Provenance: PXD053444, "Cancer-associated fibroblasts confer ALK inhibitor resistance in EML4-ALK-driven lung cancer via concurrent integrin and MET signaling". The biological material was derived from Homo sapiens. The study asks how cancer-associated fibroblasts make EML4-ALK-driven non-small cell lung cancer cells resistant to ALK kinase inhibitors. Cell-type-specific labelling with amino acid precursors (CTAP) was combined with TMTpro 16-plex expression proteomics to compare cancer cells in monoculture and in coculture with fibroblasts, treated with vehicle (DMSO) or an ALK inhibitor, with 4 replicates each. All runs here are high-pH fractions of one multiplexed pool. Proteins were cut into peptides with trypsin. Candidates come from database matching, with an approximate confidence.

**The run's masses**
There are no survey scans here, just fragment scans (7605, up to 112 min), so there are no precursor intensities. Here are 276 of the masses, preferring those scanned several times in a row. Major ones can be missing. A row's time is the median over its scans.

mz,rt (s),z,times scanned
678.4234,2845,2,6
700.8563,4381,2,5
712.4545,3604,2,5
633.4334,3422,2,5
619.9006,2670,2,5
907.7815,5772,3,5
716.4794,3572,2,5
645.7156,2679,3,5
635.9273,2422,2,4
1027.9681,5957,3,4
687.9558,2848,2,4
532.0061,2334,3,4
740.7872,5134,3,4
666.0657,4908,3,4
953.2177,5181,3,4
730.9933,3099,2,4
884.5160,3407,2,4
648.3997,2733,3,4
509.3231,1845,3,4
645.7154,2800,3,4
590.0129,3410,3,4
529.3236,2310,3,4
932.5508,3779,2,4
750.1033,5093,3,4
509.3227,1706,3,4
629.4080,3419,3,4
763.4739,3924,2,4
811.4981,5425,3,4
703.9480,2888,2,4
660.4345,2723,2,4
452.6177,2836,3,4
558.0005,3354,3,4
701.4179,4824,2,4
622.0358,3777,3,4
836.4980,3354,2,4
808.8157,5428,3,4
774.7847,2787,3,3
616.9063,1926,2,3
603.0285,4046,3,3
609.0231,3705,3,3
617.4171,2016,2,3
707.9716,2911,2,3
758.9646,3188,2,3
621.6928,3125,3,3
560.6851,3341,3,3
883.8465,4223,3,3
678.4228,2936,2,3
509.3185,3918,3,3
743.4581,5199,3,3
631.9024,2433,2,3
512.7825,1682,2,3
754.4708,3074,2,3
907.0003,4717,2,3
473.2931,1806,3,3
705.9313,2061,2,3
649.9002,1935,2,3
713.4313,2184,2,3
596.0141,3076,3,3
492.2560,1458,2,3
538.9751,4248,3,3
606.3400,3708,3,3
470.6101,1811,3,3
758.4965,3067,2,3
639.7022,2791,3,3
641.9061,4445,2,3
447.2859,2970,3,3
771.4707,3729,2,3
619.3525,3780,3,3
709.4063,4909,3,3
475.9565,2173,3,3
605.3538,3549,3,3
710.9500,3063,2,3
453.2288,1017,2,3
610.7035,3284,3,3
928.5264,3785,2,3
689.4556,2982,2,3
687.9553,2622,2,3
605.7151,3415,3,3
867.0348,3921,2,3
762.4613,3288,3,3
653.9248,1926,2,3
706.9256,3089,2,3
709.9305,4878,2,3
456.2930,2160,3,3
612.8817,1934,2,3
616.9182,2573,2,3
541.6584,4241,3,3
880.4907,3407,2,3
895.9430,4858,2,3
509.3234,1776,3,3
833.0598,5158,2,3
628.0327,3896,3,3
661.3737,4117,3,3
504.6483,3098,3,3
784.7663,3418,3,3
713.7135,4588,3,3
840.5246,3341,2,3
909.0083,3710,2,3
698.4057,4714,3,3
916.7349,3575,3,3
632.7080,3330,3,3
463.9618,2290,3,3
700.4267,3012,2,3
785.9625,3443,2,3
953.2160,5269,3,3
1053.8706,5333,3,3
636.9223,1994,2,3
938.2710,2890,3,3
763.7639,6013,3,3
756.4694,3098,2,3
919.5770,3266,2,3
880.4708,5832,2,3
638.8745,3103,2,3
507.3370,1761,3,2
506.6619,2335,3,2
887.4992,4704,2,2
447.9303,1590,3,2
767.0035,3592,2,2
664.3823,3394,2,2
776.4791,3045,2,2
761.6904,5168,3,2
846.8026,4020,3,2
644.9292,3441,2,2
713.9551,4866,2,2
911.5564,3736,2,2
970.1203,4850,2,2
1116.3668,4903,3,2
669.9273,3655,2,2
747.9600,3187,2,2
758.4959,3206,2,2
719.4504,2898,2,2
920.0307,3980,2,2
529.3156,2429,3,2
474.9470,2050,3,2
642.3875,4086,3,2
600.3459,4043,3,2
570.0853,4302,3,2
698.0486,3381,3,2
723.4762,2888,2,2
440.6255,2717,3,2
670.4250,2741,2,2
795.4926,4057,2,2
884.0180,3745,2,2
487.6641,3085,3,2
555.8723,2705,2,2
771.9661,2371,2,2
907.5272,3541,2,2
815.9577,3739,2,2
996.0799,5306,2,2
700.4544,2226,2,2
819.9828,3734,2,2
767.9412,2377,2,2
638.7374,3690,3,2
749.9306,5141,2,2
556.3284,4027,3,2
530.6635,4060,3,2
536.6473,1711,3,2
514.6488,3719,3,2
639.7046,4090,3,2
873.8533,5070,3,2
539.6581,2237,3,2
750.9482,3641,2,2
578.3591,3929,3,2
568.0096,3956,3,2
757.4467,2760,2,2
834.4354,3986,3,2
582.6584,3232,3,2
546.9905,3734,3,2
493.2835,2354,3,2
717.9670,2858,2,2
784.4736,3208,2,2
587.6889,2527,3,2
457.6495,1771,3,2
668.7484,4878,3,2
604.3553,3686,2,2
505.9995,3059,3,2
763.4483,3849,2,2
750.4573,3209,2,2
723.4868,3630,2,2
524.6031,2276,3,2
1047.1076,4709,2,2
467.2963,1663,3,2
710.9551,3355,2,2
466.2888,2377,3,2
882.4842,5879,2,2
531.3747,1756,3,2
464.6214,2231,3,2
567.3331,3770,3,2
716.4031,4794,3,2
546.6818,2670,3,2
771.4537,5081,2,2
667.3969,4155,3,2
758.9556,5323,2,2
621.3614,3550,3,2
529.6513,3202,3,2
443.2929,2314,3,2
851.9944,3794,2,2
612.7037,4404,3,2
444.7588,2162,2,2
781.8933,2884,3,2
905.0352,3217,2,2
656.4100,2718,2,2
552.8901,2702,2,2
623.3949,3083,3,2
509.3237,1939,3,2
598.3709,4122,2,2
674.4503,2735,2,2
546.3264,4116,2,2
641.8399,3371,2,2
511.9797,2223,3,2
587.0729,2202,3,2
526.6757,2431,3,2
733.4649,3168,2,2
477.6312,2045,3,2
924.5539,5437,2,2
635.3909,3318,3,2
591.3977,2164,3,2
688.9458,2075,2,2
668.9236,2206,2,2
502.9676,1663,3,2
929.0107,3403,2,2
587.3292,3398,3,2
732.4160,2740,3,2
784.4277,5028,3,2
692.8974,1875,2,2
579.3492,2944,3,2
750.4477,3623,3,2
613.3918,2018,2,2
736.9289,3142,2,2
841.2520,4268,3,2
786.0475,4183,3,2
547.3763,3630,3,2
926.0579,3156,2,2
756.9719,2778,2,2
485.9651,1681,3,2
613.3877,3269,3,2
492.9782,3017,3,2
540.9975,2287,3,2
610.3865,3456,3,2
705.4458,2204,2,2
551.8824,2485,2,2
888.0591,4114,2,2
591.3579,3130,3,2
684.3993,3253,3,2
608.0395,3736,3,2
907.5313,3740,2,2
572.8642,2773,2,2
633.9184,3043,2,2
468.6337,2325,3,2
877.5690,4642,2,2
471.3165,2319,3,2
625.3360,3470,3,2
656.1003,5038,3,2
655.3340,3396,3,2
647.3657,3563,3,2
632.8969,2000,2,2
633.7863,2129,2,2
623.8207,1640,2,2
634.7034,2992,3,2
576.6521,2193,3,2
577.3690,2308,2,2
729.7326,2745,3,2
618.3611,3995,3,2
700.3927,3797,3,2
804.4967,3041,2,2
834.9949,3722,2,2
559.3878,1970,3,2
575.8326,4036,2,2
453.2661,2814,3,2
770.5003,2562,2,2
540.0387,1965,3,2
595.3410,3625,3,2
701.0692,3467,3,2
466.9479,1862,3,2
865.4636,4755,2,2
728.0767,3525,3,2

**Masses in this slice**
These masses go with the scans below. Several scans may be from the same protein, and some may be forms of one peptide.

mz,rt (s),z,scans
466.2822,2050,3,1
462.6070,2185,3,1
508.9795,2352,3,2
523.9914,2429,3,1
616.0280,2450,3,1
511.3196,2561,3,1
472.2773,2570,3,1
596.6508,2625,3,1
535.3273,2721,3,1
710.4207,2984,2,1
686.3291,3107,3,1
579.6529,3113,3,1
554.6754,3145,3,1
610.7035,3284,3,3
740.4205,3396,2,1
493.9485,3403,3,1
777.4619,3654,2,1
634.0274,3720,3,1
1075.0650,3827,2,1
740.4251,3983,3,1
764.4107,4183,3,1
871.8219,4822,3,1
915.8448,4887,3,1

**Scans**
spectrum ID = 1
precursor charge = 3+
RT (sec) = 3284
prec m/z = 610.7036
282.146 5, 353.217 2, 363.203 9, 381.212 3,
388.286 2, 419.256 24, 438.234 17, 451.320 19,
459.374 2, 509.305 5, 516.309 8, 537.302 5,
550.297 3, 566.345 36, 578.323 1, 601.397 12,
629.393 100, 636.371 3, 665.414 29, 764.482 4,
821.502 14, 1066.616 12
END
First choice: [TMTpro]-NPLPPSVGVVDK[TMTpro]
ID confidence: confident, 99%
From: SERPINE1 mRNA-binding protein 1 (SERBP1, Q8NC51)
Fragment assignments: 451.32 = y1; 566.35 = y2; 665.41 = y3; 764.48 = y4; 821.50 = y5; 419.26 = b1; 516.31 = b2; 629.39 = b3; 1066.62 = b8; 601.40 = a3; 282.15 = internal-PPS; 381.21 = internal-PPSV; 438.23 = internal-PPSVG; 537.30 = internal-PPSVGV

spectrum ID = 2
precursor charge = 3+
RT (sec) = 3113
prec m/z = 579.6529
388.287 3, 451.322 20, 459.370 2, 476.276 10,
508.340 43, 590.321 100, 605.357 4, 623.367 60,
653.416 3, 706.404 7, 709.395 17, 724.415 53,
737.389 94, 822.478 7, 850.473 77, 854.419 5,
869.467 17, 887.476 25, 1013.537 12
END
First choice: [TMTpro]-GNNFLYTN[Deamidated]GK[TMTpro]
ID confidence: confident, 99%
From: WD repeat-containing protein 1 (WDR1, O75083)
Fragment assignments: 451.32 = y1; 508.34 = y2; 623.37 = y3; 724.42 = y4; 887.48 = y5; 476.28 = b2; 590.32 = b3; 737.39 = b4; 850.47 = b5; 1013.54 = b6; 605.36 = y3-18; 706.40 = y4-18; 869.47 = y5-18; 709.40 = a4; 822.48 = a5

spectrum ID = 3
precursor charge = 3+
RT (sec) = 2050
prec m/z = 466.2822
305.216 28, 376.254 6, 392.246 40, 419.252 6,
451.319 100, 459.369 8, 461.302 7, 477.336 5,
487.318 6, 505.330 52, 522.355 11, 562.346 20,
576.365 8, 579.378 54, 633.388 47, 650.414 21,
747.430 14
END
First choice: [TMTpro]-SLQNAQK[TMTpro]
ID confidence: probable, 90%
From: Structural maintenance of chromosomes protein 1A (SMC1A, Q14683)
Fragment assignments: 451.32 = y1; 579.38 = y2; 650.41 = y3; 392.25 = b1; 505.33 = b2; 633.39 = b3; 747.43 = b4; 562.35 = y2-17; 487.32 = b2-18; 477.34 = a2; 305.22 = tag ion

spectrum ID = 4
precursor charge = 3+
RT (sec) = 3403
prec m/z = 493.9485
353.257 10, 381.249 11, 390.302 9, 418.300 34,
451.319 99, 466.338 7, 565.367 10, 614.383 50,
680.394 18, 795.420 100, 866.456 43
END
First choice: [TMTpro]-IFDDAYK[TMTpro]
ID confidence: confident, 99%
From: Vesicle-fusing ATPase (NSF, P46459)
Fragment assignments: 451.32 = y1; 614.38 = y2; 418.30 = b1; 565.37 = b2; 680.39 = b3; 795.42 = b4; 866.46 = b5; 390.30 = a1

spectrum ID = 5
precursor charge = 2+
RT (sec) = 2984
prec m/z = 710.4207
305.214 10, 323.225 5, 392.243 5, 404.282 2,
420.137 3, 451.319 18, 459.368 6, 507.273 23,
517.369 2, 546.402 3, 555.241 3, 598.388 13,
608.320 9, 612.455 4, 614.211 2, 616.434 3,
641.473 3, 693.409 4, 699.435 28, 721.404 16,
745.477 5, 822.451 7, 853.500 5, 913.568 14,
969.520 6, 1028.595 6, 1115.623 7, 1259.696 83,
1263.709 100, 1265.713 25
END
First choice: [TMTpro]-SDTITFK[TMTpro]
ID confidence: confident, 99%
From: Carnitine O-palmitoyltransferase 2, mitochondrial (CPT2, P23786)
Fragment assignments: 451.32 = y1; 598.39 = y2; 699.44 = y3; 913.57 = y5; 1028.60 = y6; 392.24 = b1; 507.27 = b2; 608.32 = b3; 721.40 = b4; 822.45 = b5; 969.52 = b6; 693.41 = a4; 305.21 = tag ion

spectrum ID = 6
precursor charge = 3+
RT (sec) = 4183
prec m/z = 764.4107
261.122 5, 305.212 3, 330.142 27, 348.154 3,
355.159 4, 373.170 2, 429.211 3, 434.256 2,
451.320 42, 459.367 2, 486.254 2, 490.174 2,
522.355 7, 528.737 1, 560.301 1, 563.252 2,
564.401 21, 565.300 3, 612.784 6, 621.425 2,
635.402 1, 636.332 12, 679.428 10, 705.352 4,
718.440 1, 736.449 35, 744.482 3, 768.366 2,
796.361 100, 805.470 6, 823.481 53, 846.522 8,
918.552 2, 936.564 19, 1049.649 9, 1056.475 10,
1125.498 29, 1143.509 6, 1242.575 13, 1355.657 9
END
First choice: [TMTpro]-EMAC[Carbamidomethyl]PYSVLISGDIK[TMTpro]
ID confidence: confident, 99%
From: Protein FAM98B (FAM98B, Q52LJ0)
Fragment assignments: 451.32 = y1; 564.40 = y2; 679.43 = y3; 736.45 = y4; 823.48 = y5; 936.56 = y6; 1049.65 = y7; 434.26 = b1; 565.30 = b2; 636.33 = b3; 796.36 = b4; 1056.48 = b6; 1143.51 = b7; 1242.58 = b8; 1355.66 = b9; 718.44 = y4-18; 805.47 = y5-18; 918.55 = y6-18; 1125.50 = b7-18; 768.37 = a4; 261.12 = internal-PY; 330.14 = internal-PYS-18; 348.15 = internal-PYS; 373.17 = internal-ISGD; 305.21 = tag ion

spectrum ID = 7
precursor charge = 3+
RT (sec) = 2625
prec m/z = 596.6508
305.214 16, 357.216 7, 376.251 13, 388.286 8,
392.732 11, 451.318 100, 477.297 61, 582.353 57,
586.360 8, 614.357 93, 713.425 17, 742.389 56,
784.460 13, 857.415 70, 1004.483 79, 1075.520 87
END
First choice: [TMTpro]-ATHVAFDC[Carbamidomethyl]MK[TMTpro]
ID confidence: confident, 99%
From: 1-acyl-sn-glycerol-3-phosphate acyltransferase epsilon (AGPAT5, Q9NUQ2)
Fragment assignments: 451.32 = y1; 582.35 = y2; 742.39 = y3; 857.42 = y4; 1004.48 = y5; 1075.52 = y6; 376.25 = b1; 477.30 = b2; 614.36 = b3; 713.43 = b4; 357.22 = b4^2; 784.46 = b5; 392.73 = b5^2; 586.36 = a3; 305.21 = tag ion

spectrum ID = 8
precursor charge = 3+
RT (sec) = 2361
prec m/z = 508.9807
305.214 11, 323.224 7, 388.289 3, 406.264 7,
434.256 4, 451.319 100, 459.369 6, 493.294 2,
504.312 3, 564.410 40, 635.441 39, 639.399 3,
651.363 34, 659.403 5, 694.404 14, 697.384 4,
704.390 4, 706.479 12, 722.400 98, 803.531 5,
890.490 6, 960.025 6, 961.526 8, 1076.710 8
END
First choice: [TMTpro]-TSTGAPAAIK[TMTpro]
ID confidence: confident, 99%
From: Macrophage-capping protein (CAPG, P40121)
Fragment assignments: 451.32 = y1; 635.44 = y3; 706.48 = y4; 803.53 = y5; 406.26 = b1; 493.29 = b2; 651.36 = b4; 722.40 = b5; 890.49 = b7; 961.53 = b8; 704.39 = b5-18; 694.40 = a5; 305.21 = tag ion

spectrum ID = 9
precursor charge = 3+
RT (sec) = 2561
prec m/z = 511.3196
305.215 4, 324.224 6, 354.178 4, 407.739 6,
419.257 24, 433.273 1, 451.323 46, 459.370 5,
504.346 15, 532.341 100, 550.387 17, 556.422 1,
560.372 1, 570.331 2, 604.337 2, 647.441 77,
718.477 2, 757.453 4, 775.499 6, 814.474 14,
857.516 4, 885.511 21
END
First choice: [TMTpro]-NIPQGAPVK[TMTpro]
ID confidence: confident, 99%
From: NAD(P) transhydrogenase, mitochondrial (NNT, Q13423)
Fragment assignments: 451.32 = y1; 550.39 = y2; 647.44 = y3; 324.22 = y3^2; 718.48 = y4; 775.50 = y5; 419.26 = b1; 532.34 = b2; 757.45 = b4; 814.47 = b5; 885.51 = b6; 504.35 = a2; 857.52 = a6; 354.18 = internal-PQGA; 305.22 = tag ion

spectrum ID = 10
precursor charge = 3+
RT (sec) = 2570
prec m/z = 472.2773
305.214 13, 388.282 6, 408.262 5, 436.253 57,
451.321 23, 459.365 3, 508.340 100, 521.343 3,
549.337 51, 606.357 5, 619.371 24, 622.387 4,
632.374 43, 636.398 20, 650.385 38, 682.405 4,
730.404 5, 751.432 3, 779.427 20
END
First choice: [TMTpro]-MLTEQGK[TMTpro]
ID confidence: confident, 99%
From: NAD(P) transhydrogenase, mitochondrial (NNT, Q13423)
Fragment assignments: 451.32 = y1; 508.34 = y2; 636.40 = y3; 436.25 = b1; 549.34 = b2; 650.39 = b3; 779.43 = b4; 619.37 = y3-17; 632.37 = b3-18; 408.26 = a1; 521.34 = a2; 622.39 = a3; 751.43 = a4; 305.21 = tag ion

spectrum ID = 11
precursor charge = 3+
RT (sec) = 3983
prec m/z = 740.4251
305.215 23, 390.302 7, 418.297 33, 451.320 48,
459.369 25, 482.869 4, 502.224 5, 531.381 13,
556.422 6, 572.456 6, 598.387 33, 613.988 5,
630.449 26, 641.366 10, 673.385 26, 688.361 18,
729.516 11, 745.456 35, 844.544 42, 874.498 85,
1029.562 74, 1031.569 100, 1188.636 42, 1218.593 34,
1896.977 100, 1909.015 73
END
First choice: [TMTpro]-LLVVDRETDEFFK[TMTpro]
ID confidence: confident, 99%
From: Na(+)/H(+) exchange regulatory cofactor NHE-RF1 (NHERF1, O14745)
Fragment assignments: 451.32 = y1; 598.39 = y2; 745.46 = y3; 874.50 = y4; 688.36 = y8^2; 418.30 = b1; 531.38 = b2; 630.45 = b3; 729.52 = b4; 844.54 = b5; 673.39 = b9^2; 390.30 = a1; 502.22 = internal-DRET; 305.22 = tag ion

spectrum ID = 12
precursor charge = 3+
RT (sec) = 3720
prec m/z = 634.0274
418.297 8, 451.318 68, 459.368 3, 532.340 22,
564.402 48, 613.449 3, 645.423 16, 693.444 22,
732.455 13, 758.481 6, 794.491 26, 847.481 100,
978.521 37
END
First choice: [TMTpro]-INLSDMQTEIK[TMTpro]
ID confidence: confident, 99%
From: Vesicle-trafficking protein SEC22a (SEC22A, Q96IW7)
Fragment assignments: 451.32 = y1; 564.40 = y2; 693.44 = y3; 794.49 = y4; 418.30 = b1; 532.34 = b2; 645.42 = b3; 732.46 = b4; 847.48 = b5; 978.52 = b6

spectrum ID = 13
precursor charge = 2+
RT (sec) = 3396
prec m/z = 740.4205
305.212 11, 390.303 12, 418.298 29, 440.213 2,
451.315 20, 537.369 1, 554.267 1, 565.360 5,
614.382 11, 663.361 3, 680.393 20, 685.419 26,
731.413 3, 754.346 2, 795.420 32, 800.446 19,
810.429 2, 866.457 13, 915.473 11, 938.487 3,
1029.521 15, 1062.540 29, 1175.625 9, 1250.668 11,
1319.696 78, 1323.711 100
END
The same neutral mass as scan 4, at another charge and at about the same time. Recurring here: scan 4's b1, b3, b4, b5, y1 and y2.
First choice: [TMTpro]-IFDDAYK[TMTpro]
ID confidence: confident, 99%
From: Vesicle-fusing ATPase (NSF, P46459)
Fragment assignments: 451.32 = y1; 614.38 = y2; 685.42 = y3; 800.45 = y4; 915.47 = y5; 1062.54 = y6; 418.30 = b1; 680.39 = b3; 795.42 = b4; 866.46 = b5; 1029.52 = b6; 390.30 = a1; 537.37 = a2; 731.41 = parent-18^2; 305.21 = tag ion

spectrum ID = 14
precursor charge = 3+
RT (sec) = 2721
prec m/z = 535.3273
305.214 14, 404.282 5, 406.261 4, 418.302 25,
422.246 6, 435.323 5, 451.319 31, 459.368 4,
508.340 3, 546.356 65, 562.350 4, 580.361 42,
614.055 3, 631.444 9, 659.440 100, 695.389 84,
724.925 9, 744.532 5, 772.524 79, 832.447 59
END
First choice: [TMTpro]-IQLIHDEK[TMTpro]
ID confidence: confident, 99%
From: Protein AHNAK2 (AHNAK2, Q8IVF2)
Fragment assignments: 451.32 = y1; 580.36 = y2; 695.39 = y3; 832.45 = y4; 418.30 = b1; 546.36 = b2; 659.44 = b3; 772.52 = b4; 562.35 = y2-18; 631.44 = a3; 744.53 = a4; 305.21 = tag ion

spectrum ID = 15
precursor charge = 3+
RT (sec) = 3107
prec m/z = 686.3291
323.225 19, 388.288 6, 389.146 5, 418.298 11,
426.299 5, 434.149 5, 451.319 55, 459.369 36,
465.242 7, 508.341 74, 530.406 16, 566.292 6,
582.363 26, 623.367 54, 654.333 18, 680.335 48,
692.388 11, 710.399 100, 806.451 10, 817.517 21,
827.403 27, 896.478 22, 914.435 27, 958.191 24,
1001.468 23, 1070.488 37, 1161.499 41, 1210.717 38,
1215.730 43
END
First choice: [TMTpro]-C[Carbamidomethyl]TNFSSC[Carbamidomethyl]WSDGK[TMTpro]
ID confidence: confident, 99%
From: Microtubule-actin cross-linking factor 1, isoforms 1/2/3/4/5 (MACF1, Q9UPN3)
Fragment assignments: 451.32 = y1; 508.34 = y2; 623.37 = y3; 710.40 = y4; 896.48 = y5; 465.24 = b1; 566.29 = b2; 680.34 = b3; 827.40 = b4; 914.44 = b5; 1001.47 = b6; 1161.50 = b7; 692.39 = y4-18; 389.15 = internal-WSD; 434.15 = internal-SC[Carbamidomethyl]W

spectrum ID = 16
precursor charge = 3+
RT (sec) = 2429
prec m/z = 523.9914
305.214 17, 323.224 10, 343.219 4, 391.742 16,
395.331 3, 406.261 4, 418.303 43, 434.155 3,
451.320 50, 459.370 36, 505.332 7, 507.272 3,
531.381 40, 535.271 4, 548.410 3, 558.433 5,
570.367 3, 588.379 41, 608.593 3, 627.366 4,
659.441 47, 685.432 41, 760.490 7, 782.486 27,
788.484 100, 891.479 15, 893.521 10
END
First choice: [TMTpro]-IIQEPPHK[TMTpro]
ID confidence: confident, 99%
From: Transcription elongation regulator 1 (TCERG1, O14776)
Fragment assignments: 451.32 = y1; 588.38 = y2; 685.43 = y3; 343.22 = y3^2; 782.49 = y4; 391.74 = y4^2; 418.30 = b1; 531.38 = b2; 659.44 = b3; 788.48 = b4; 570.37 = y2-18; 893.52 = y5-18; 760.49 = a4; 305.21 = tag ion

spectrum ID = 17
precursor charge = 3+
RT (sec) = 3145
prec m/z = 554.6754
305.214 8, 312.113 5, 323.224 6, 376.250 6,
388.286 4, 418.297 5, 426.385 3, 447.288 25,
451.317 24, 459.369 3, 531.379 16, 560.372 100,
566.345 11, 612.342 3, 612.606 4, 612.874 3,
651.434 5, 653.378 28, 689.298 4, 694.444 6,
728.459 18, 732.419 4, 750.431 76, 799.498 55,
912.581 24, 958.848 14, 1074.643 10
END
First choice: [TMTpro]-AAIPAALPSDK[TMTpro]
ID confidence: confident, 99%
From: Sterol 26-hydroxylase, mitochondrial (CYP27A1, Q02318)
Fragment assignments: 451.32 = y1; 566.35 = y2; 653.38 = y3; 750.43 = y4; 376.25 = b1; 447.29 = b2; 560.37 = b3; 728.46 = b5; 799.50 = b6; 912.58 = b7; 732.42 = y4-18; 305.21 = tag ion

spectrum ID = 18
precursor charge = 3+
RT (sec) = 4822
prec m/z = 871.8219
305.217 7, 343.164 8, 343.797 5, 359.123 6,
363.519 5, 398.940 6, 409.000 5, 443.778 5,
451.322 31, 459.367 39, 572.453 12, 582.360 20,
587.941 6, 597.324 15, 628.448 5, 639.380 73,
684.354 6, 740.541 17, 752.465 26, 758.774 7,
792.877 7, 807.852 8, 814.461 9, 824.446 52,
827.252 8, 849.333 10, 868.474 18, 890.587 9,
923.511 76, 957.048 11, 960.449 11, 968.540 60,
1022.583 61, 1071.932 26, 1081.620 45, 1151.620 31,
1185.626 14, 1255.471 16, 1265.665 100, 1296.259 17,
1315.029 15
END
First choice: [TMTpro]-YGLADVVENPGIITDIGMK[TMTpro]
ID confidence: confident, 99%
From: F-box only protein 38 (FBXO38, Q6PIJ6)
Fragment assignments: 451.32 = y1; 582.36 = y2; 639.38 = y3; 752.47 = y4; 968.54 = y6; 1081.62 = y7; 824.45 = b5; 923.51 = b6; 1022.58 = b7; 1151.62 = b8; 1265.67 = b9; 597.32 = internal-PGIITD

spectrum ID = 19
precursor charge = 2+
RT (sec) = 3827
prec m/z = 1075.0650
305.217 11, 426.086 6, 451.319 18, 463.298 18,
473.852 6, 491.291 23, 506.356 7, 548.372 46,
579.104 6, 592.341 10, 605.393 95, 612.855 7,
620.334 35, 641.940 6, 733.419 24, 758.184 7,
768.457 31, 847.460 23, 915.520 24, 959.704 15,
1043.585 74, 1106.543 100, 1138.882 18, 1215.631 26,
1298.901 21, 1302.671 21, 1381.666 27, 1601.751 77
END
First choice: [TMTpro]-WELNSGDGAFYGPK[TMTpro]
ID confidence: confident, 99%
From: Threonine--tRNA ligase 1, cytoplasmic (TARS1, P26639)
Fragment assignments: 451.32 = y1; 548.37 = y2; 605.39 = y3; 768.46 = y4; 915.52 = y5; 1043.59 = y7; 1215.63 = y9; 1302.67 = y10; 491.29 = b1; 620.33 = b2; 733.42 = b3; 847.46 = b4; 1106.54 = b7; 1381.67 = b10; 1601.75 = b12; 463.30 = a1; 592.34 = a2

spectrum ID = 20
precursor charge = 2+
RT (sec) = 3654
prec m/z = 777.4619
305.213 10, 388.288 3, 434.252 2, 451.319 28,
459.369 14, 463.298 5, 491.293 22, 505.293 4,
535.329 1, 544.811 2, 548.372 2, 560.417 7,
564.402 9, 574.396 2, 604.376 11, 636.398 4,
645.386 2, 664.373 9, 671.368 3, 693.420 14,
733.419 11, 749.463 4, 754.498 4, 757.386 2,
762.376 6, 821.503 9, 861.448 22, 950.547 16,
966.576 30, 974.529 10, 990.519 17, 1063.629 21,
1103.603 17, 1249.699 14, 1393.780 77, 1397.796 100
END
First choice: [TMTpro]-WLEEQLK[TMTpro]
ID confidence: confident, 98%
From: Golgin subfamily A member 3 (GOLGA3, Q08378)
Fragment assignments: 451.32 = y1; 564.40 = y2; 821.50 = y4; 950.55 = y5; 1063.63 = y6; 491.29 = b1; 604.38 = b2; 733.42 = b3; 990.52 = b5; 1103.60 = b6; 463.30 = a1; 305.21 = tag ion

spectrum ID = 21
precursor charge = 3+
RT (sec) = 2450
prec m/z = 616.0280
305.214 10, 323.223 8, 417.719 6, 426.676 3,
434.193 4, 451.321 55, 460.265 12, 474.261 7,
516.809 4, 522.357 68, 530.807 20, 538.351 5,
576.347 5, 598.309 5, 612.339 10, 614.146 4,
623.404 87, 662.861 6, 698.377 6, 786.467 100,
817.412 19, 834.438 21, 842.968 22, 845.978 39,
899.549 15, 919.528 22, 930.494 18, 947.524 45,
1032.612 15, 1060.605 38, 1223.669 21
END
First choice: [TMTpro]-RDGSNIIYTAK[TMTpro]
ID confidence: confident, 99%
From: DnaJ homolog subfamily B member 4 (DNAJB4, Q9UDY4)
Fragment assignments: 451.32 = y1; 522.36 = y2; 623.40 = y3; 786.47 = y4; 899.55 = y5; 576.35 = b2; 834.44 = b5; 417.72 = b5^2; 947.52 = b6; 474.26 = b6^2; 1060.61 = b7; 530.81 = b7^2; 1223.67 = b8; 612.34 = b8^2; 662.86 = b9^2; 698.38 = b10^2; 817.41 = b5-17; 930.49 = b6-17; 919.53 = a6; 1032.61 = a7; 305.21 = tag ion

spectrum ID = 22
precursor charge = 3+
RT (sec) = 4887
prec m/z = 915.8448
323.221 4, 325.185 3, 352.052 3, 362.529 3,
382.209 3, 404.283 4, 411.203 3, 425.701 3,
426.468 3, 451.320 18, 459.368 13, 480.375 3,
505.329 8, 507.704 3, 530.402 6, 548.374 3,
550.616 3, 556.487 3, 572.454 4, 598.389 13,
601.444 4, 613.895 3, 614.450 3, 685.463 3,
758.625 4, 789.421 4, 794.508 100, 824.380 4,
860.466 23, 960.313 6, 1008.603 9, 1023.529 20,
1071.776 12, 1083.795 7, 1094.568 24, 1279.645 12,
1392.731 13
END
First choice: [TMTpro]-VTPEEYAGQITLMDVPVFK[TMTpro]
ID confidence: probable, 90%
From: Ras-specific guanine nucleotide-releasing factor RalGPS2 (RALGPS2, Q86X27)
Fragment assignments: 451.32 = y1; 598.39 = y2; 794.51 = y4; 1008.60 = y6; 404.28 = b1; 505.33 = b2; 860.47 = b5; 1023.53 = b6; 1094.57 = b7; 1279.65 = b9; 1392.73 = b10

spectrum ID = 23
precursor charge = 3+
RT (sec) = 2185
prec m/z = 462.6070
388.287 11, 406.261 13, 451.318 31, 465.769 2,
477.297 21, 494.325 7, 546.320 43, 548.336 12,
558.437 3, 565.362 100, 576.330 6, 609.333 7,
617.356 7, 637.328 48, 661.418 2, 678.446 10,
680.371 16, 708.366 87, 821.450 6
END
First choice: [TMTpro]-TAC[Carbamidomethyl]AINK[TMTpro]
ID confidence: confident, 99%
From: Protein FAM98B (FAM98B, Q52LJ0) (or a close relative)
Fragment assignments: 451.32 = y1; 565.36 = y2; 678.45 = y3; 406.26 = b1; 477.30 = b2; 637.33 = b3; 708.37 = b4; 821.45 = b5; 548.34 = y2-17; 661.42 = y3-17; 609.33 = a3; 680.37 = a4

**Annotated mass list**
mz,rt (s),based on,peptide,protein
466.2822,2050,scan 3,[TMTpro]-SLQNAQK[TMTpro],SMC1A
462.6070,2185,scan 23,[TMTpro]-TAC[Carbamidomethyl]AINK[TMTpro],FAM98B (or a close relative)
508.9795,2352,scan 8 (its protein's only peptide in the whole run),[TMTpro]-TSTGAPAAIK[TMTpro],CAPG (rests on one peptide)
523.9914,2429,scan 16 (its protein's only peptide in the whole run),[TMTpro]-IIQEPPHK[TMTpro],TCERG1 (rests on one peptide)
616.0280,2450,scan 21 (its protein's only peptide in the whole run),[TMTpro]-RDGSNIIYTAK[TMTpro],DNAJB4 (rests on one peptide)
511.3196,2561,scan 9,[TMTpro]-NIPQGAPVK[TMTpro],NNT
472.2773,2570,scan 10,[TMTpro]-MLTEQGK[TMTpro],NNT
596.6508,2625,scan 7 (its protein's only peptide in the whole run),[TMTpro]-ATHVAFDC[Carbamidomethyl]MK[TMTpro],AGPAT5 (rests on one peptide)
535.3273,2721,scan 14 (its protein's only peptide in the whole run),[TMTpro]-IQLIHDEK[TMTpro],AHNAK2 (rests on one peptide)
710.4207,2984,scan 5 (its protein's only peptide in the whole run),[TMTpro]-SDTITFK[TMTpro],CPT2 (rests on one peptide)
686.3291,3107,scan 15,[TMTpro]-C[Carbamidomethyl]TNFSSC[Carbamidomethyl]WSDGK[TMTpro],MACF1
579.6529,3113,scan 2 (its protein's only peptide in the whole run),[TMTpro]-GNNFLYTN[Deamidated]GK[TMTpro],WDR1 (rests on one peptide)
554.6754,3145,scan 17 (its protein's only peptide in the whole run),[TMTpro]-AAIPAALPSDK[TMTpro],CYP27A1 (rests on one peptide)
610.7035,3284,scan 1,[TMTpro]-NPLPPSVGVVDK[TMTpro],SERBP1
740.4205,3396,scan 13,[TMTpro]-IFDDAYK[TMTpro],NSF
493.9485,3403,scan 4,[TMTpro]-IFDDAYK[TMTpro],NSF
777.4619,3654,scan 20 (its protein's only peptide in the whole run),[TMTpro]-WLEEQLK[TMTpro],GOLGA3 (rests on one peptide)
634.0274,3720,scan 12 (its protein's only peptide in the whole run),[TMTpro]-INLSDMQTEIK[TMTpro],SEC22A (rests on one peptide)
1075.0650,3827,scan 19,[TMTpro]-WELNSGDGAFYGPK[TMTpro],TARS1
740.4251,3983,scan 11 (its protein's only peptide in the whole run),[TMTpro]-LLVVDRETDEFFK[TMTpro],NHERF1 (rests on one peptide)
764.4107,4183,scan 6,[TMTpro]-EMAC[Carbamidomethyl]PYSVLISGDIK[TMTpro],FAM98B
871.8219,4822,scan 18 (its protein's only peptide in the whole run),[TMTpro]-YGLADVVENPGIITDIGMK[TMTpro],FBXO38 (rests on one peptide)
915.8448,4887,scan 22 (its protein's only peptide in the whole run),[TMTpro]-VTPEEYAGQITLMDVPVFK[TMTpro],RALGPS2 (rests on one peptide)

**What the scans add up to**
- Scans 6 and 23: 2 peptides of Protein FAM98B (FAM98B, Q52LJ0). These scans cover residues 90-104 and 293-299 of its 433 residues. 1 of the peptides could also come from a close relative.
- Scans 9 and 10: 2 peptides of NAD(P) transhydrogenase, mitochondrial (NNT, Q13423). These scans cover residues 443-451 and 950-956 of its 1086 residues.